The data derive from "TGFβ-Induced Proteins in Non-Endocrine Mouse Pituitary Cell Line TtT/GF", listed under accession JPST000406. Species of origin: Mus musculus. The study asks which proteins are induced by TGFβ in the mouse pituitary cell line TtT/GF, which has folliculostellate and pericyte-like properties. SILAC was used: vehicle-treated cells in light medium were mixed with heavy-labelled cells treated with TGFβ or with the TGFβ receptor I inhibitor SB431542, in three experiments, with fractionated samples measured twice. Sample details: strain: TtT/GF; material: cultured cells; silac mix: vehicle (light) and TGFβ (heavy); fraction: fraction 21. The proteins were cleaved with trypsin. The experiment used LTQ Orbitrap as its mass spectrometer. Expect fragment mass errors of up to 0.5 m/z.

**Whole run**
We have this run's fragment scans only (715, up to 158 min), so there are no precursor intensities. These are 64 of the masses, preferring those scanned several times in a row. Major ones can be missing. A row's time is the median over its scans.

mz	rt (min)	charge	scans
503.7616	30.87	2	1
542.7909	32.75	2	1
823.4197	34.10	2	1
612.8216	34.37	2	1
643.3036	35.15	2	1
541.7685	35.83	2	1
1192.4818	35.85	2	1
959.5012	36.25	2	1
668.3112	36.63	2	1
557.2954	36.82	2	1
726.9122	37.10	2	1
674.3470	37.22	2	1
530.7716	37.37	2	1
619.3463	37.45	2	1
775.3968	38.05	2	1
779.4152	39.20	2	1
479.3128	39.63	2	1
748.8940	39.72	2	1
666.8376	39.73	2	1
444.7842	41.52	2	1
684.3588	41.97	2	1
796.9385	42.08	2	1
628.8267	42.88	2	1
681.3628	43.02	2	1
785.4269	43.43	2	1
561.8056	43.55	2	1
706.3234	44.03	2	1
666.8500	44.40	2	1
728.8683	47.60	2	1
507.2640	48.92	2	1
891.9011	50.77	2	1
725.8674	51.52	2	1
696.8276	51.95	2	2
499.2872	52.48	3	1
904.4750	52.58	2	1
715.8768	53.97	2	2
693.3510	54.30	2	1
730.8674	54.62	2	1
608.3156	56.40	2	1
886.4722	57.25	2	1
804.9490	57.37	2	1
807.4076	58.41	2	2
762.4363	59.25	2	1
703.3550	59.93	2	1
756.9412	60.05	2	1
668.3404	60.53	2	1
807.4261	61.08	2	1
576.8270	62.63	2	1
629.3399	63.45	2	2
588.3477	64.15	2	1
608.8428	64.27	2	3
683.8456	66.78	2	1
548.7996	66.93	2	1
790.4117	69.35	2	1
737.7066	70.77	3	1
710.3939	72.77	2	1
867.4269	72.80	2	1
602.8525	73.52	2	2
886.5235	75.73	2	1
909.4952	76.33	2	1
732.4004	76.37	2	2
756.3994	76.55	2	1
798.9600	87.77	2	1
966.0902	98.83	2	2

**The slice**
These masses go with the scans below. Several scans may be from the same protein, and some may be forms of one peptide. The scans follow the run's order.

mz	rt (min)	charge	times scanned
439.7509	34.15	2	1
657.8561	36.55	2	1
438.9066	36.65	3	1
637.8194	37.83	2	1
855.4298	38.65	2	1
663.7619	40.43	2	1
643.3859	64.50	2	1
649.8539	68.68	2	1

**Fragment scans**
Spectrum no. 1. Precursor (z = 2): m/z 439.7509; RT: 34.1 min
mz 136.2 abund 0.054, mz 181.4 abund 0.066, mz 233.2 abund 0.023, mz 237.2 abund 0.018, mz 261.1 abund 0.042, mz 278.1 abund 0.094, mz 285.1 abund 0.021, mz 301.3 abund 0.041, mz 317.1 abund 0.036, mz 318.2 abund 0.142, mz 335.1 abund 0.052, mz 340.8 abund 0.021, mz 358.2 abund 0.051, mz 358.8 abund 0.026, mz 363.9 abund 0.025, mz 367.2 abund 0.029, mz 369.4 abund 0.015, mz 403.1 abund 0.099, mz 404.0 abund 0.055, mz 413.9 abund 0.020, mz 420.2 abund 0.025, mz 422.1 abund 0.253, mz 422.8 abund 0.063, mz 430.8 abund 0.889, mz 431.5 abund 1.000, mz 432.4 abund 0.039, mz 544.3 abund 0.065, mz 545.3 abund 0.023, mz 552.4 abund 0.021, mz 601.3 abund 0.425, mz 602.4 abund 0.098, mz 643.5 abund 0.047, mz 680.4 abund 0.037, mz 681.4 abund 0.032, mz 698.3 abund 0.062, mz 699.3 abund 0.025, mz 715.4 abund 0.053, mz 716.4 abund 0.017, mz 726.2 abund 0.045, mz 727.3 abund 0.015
Ranking: {"YNGLIHR(+6.02)": 0.99}
Fragment matches: 430.8 [p-H2O++], 601.3 [y5], 318.2 [y2], 602.4 [y5 isotope], 278.1 [b2], 698.3 [b6], 715.4 [y6], 335.1 [b3], 358.2 [y6++], 261.1 [b2-NH3], 680.4 [b6-H2O], 317.1 [b3-H2O], 420.2 [a4], 699.3 [b6 isotope], 716.4 [y6 isotope]

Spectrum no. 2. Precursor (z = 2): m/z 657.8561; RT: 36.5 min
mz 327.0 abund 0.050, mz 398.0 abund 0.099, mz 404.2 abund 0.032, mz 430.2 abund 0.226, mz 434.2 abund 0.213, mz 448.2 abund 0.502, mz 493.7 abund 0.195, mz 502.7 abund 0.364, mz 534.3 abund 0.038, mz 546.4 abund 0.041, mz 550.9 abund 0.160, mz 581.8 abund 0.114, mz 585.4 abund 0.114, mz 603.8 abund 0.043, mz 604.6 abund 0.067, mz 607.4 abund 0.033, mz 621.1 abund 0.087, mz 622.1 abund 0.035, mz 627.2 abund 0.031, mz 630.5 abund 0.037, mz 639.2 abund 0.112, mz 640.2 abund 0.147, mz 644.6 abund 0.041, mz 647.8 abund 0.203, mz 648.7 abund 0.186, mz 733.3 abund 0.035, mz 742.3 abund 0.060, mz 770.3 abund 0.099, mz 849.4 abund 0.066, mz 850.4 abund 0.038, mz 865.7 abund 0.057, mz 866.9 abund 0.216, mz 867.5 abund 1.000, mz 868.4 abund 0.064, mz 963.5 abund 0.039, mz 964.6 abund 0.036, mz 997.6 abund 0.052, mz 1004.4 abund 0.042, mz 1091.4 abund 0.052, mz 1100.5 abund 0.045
Ranking: {"YFHPPAHLQAK(+6.02)": 0.99}
Fragment matches: 867.5 [y8], 448.2 [b3], 502.7 [y9++], 430.2 [b3-H2O], 434.2 [y8++], 581.8 [b10++], 770.3 [y7], 849.4 [y8-H2O], 868.4 [y8 isotope], 1091.4 [b9], 1004.4 [y9], 963.5 [b8]

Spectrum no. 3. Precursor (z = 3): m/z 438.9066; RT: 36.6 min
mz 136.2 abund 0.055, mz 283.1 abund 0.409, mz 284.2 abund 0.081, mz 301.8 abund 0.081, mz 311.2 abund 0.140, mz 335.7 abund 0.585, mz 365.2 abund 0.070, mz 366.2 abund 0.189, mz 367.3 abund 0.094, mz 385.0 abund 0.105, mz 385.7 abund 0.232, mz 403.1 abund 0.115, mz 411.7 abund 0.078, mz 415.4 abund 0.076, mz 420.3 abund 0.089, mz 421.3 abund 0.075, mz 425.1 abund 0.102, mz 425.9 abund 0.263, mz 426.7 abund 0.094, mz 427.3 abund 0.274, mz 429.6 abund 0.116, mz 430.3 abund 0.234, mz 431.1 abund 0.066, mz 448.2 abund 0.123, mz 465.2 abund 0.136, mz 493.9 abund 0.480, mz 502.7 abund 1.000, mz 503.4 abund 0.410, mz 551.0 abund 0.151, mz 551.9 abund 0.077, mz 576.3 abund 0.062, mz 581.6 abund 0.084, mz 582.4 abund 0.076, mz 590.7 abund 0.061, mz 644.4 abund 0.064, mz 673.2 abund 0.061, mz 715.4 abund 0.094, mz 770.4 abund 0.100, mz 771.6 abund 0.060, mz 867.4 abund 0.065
Same neutral mass as scan 2, in a different charge state and at about the same time. Shared peaks include scan 2's b3, b10++, y7, y8 and y9++.
Ranking: {"YFHPPAHLQAK(+6.02)": 0.99}
Fragment matches: 502.7 [y9++], 335.7 [y9+++], 283.1 [a2], 425.9 [b7++], 430.3 [b3-H2O], 385.7 [y7++], 311.2 [b2], 465.2 [y4], 448.2 [b3], 770.4 [y7], 420.3 [a3], 581.6 [b10++], 301.8 [y5++], 431.1 [b3-H2O isotope], 867.4 [y8], 576.3 [y10++], 673.2 [y6], 771.6 [y7 isotope]

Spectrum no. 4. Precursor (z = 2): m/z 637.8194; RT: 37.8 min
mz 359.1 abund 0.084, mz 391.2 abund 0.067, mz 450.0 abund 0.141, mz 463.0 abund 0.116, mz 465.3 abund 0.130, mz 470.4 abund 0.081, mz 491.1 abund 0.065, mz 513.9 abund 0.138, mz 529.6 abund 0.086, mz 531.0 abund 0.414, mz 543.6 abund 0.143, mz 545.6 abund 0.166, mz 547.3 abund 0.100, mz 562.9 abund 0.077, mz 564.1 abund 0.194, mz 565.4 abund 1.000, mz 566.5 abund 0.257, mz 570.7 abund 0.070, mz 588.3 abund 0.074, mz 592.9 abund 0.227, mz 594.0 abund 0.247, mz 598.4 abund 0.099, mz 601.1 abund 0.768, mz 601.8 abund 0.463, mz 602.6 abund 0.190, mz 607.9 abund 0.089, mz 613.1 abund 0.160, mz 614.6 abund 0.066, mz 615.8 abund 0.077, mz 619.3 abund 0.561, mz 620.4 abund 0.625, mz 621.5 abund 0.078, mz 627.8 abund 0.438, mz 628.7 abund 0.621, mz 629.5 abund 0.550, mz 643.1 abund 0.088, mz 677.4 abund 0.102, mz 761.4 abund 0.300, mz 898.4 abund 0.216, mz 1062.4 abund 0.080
Ranking: {"VNYHYMSQVK(+6.02)": 0.99}
Fragment matches: 628.7 [p-H2O++], 761.4 [y6], 898.4 [y7], 677.4 [b5], 598.4 [y5], 359.1 [b3-H2O], 588.3 [y9++]

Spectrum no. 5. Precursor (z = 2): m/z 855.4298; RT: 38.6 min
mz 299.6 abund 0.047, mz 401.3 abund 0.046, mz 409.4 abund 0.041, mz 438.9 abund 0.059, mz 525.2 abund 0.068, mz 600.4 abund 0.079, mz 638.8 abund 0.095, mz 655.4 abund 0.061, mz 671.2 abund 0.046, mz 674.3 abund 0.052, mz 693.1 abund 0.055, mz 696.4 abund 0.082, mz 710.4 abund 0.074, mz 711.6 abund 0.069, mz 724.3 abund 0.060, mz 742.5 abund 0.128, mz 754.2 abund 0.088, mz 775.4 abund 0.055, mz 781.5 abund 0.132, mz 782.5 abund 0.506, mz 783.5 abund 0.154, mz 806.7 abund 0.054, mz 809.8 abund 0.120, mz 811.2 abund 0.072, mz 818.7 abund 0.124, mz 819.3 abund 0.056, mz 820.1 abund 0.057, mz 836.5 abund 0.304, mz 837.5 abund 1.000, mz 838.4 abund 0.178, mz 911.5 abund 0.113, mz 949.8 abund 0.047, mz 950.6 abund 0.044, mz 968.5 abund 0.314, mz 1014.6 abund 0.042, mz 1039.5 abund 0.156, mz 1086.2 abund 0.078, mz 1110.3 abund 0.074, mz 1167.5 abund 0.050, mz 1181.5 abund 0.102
Ranking: {"TSIVQAAAGGGTGGGSNNGK(+6.02)": 0.90}
Fragment matches: 837.5 [y10-NH3], 782.5 [b9-NH3], 968.5 [y12], 1039.5 [y13], 783.5 [b9-NH3 isotope], 781.5 [b9-H2O], 742.5 [b8], 911.5 [y11], 1181.5 [y15], 696.4 [y8], 600.4 [b6], 525.2 [y5], 655.4 [y16++], 724.3 [b8-H2O], 1167.5 [b15-H2O], 671.2 [b7], 401.3 [b4], 1014.6 [b12]

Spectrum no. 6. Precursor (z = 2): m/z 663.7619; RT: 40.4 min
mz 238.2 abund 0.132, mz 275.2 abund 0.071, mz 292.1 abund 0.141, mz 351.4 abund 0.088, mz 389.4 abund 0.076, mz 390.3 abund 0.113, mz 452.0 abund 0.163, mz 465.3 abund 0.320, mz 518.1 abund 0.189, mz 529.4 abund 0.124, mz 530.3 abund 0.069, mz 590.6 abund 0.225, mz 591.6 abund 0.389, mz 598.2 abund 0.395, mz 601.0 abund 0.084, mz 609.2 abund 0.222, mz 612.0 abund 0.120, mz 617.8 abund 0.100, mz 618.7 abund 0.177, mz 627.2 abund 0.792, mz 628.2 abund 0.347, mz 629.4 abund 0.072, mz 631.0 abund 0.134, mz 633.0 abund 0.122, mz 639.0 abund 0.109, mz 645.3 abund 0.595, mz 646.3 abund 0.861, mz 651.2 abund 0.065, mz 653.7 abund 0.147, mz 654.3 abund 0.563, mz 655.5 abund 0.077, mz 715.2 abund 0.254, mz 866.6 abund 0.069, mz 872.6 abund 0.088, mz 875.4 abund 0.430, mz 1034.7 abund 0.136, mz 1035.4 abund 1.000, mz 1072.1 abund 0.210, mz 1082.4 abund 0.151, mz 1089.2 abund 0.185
Ranking: {"MC(+57.02)C(+57.02)C(+57.02)SYNIGR(+6.02)": 0.99}
Fragment matches: 1035.4 [y8], 654.3 [p-H2O++], 875.4 [y7], 598.2 [y9++], 465.3 [y4], 715.2 [y6], 518.1 [y8++], 1089.2 [b8], 452.0 [b3], 292.1 [b2], 238.2 [y2], 612.0 [b4], 351.4 [y3]

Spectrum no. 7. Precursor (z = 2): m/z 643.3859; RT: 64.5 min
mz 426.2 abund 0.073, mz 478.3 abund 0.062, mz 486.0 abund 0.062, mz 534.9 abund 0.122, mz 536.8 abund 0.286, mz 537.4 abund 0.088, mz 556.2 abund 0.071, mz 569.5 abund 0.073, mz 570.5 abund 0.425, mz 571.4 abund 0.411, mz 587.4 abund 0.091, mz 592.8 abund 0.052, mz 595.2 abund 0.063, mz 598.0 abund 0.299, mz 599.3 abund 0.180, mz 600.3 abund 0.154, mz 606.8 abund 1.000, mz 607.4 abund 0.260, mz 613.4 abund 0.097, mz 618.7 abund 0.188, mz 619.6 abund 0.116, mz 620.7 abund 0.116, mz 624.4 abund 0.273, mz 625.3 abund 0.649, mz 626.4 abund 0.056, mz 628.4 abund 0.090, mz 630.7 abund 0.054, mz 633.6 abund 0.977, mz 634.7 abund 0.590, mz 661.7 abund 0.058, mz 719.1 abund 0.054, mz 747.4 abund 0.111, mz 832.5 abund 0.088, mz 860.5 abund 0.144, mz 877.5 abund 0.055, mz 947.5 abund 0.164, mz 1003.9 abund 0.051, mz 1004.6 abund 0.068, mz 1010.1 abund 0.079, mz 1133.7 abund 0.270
Ranking: {"R(+6.02)LPLNFLSGEK(+6.02)": 0.99}
Fragment matches: 1133.7 [b10], 947.5 [b8], 860.5 [b7], 747.4 [b6], 832.5 [a7], 426.2 [y4], 1004.6 [b9]

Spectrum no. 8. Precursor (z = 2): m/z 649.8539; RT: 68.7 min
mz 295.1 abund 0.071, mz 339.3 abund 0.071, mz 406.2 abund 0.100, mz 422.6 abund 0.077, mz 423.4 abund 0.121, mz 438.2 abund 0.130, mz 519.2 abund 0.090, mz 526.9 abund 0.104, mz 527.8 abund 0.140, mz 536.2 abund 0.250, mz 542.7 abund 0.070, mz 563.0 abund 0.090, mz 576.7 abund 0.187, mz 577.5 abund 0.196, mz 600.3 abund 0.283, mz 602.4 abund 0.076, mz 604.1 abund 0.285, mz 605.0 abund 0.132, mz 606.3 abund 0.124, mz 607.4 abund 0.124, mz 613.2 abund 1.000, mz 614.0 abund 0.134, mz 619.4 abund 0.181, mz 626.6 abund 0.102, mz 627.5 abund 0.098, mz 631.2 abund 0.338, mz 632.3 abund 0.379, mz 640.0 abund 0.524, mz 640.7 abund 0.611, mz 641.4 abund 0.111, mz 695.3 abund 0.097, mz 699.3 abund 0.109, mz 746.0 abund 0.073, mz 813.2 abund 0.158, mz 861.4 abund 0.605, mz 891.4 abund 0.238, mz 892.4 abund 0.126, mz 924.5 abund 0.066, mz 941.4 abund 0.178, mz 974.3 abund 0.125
Ranking: {"MLLQNYLQNR(+6.02)": 0.99}
Fragment matches: 640.7 [p-H2O++], 600.3 [b5], 536.2 [y4], 941.4 [y7], 813.2 [y6], 527.8 [y8++], 699.3 [y5], 406.2 [y3-NH3], 519.2 [y4-NH3], 295.1 [y2], 924.5 [y7-NH3]

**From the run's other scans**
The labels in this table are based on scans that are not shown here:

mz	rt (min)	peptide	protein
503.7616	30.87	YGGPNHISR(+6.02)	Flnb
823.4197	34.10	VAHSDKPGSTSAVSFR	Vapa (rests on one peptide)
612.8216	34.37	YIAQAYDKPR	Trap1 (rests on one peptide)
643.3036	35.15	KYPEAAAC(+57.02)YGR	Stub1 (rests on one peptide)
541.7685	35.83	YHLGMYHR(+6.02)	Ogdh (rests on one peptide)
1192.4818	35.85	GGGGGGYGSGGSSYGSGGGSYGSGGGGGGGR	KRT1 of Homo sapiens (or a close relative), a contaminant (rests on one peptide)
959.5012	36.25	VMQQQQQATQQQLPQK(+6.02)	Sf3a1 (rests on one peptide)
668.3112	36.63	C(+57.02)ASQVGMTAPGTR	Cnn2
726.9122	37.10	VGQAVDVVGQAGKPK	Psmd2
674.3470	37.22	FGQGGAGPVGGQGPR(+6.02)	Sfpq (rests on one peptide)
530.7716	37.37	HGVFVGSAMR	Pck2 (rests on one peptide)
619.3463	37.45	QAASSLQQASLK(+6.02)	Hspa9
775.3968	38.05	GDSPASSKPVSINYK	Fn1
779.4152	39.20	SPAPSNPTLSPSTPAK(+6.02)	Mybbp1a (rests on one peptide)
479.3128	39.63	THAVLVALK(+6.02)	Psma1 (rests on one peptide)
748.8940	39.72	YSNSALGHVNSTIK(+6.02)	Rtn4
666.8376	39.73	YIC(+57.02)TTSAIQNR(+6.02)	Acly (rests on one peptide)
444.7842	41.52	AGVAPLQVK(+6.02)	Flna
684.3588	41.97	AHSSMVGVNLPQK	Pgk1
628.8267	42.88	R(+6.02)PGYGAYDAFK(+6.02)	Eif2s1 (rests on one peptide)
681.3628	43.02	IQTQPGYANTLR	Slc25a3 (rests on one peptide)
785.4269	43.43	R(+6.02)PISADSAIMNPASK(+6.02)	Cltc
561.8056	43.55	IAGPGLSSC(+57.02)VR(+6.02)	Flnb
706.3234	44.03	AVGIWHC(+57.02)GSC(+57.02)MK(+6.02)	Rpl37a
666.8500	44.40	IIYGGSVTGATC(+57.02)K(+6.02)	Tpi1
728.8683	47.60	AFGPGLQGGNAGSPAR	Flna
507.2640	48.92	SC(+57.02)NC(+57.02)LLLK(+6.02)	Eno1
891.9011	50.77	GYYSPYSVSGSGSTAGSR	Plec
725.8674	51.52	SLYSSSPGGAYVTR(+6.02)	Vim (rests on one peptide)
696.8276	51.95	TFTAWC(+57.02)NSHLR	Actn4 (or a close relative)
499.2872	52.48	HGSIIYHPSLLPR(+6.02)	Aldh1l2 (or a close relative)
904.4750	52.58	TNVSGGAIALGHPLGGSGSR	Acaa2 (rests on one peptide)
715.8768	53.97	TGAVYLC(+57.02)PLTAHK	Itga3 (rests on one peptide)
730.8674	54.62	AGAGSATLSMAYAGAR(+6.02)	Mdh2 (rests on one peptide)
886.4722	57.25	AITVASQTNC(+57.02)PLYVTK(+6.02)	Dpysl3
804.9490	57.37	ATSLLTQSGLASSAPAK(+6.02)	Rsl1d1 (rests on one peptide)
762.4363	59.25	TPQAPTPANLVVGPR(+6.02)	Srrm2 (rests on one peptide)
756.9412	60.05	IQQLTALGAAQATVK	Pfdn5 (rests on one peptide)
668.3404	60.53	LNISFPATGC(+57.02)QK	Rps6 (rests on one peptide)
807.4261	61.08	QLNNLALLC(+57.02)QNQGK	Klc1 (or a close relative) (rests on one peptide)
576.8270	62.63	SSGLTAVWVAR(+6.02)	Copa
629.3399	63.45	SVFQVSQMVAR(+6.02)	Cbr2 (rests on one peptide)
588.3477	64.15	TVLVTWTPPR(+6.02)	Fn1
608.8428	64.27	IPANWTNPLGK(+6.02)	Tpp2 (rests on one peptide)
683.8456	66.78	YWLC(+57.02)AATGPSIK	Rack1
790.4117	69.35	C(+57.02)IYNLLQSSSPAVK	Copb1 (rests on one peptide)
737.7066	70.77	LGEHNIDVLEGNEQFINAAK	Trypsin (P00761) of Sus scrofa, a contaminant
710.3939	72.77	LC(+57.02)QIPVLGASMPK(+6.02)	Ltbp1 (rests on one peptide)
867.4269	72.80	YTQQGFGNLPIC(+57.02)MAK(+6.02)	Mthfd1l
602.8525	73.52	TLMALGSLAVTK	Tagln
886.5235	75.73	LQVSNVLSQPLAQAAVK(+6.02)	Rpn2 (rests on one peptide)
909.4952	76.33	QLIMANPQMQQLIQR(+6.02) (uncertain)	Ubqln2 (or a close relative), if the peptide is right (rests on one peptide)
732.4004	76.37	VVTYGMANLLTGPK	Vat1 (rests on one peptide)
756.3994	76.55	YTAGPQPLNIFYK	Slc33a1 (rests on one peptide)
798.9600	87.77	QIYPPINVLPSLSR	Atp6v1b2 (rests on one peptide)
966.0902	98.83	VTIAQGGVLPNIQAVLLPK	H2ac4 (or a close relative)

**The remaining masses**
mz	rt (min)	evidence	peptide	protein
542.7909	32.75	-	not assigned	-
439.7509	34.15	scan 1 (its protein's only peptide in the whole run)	YNGLIHR(+6.02)	Rpl28 (rests on one peptide)
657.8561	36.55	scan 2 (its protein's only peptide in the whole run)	YFHPPAHLQAK(+6.02)	Mbnl1 (or a close relative) (rests on one peptide)
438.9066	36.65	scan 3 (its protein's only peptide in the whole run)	YFHPPAHLQAK(+6.02)	Mbnl1 (or a close relative) (rests on one peptide)
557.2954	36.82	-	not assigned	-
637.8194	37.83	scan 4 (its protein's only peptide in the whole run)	VNYHYMSQVK(+6.02)	Birc6 (rests on one peptide)
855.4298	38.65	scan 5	TSIVQAAAGGGTGGGSNNGK(+6.02)	Pdlim7
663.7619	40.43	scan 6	MC(+57.02)C(+57.02)C(+57.02)SYNIGR(+6.02)	Fbn1
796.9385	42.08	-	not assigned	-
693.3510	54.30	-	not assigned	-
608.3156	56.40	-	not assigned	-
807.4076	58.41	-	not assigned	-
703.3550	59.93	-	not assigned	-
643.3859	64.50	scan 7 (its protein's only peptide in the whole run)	R(+6.02)LPLNFLSGEK(+6.02)	Naa15 (rests on one peptide)
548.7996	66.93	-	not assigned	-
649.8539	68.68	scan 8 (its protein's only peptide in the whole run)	MLLQNYLQNR(+6.02)	Itpr3 (rests on one peptide)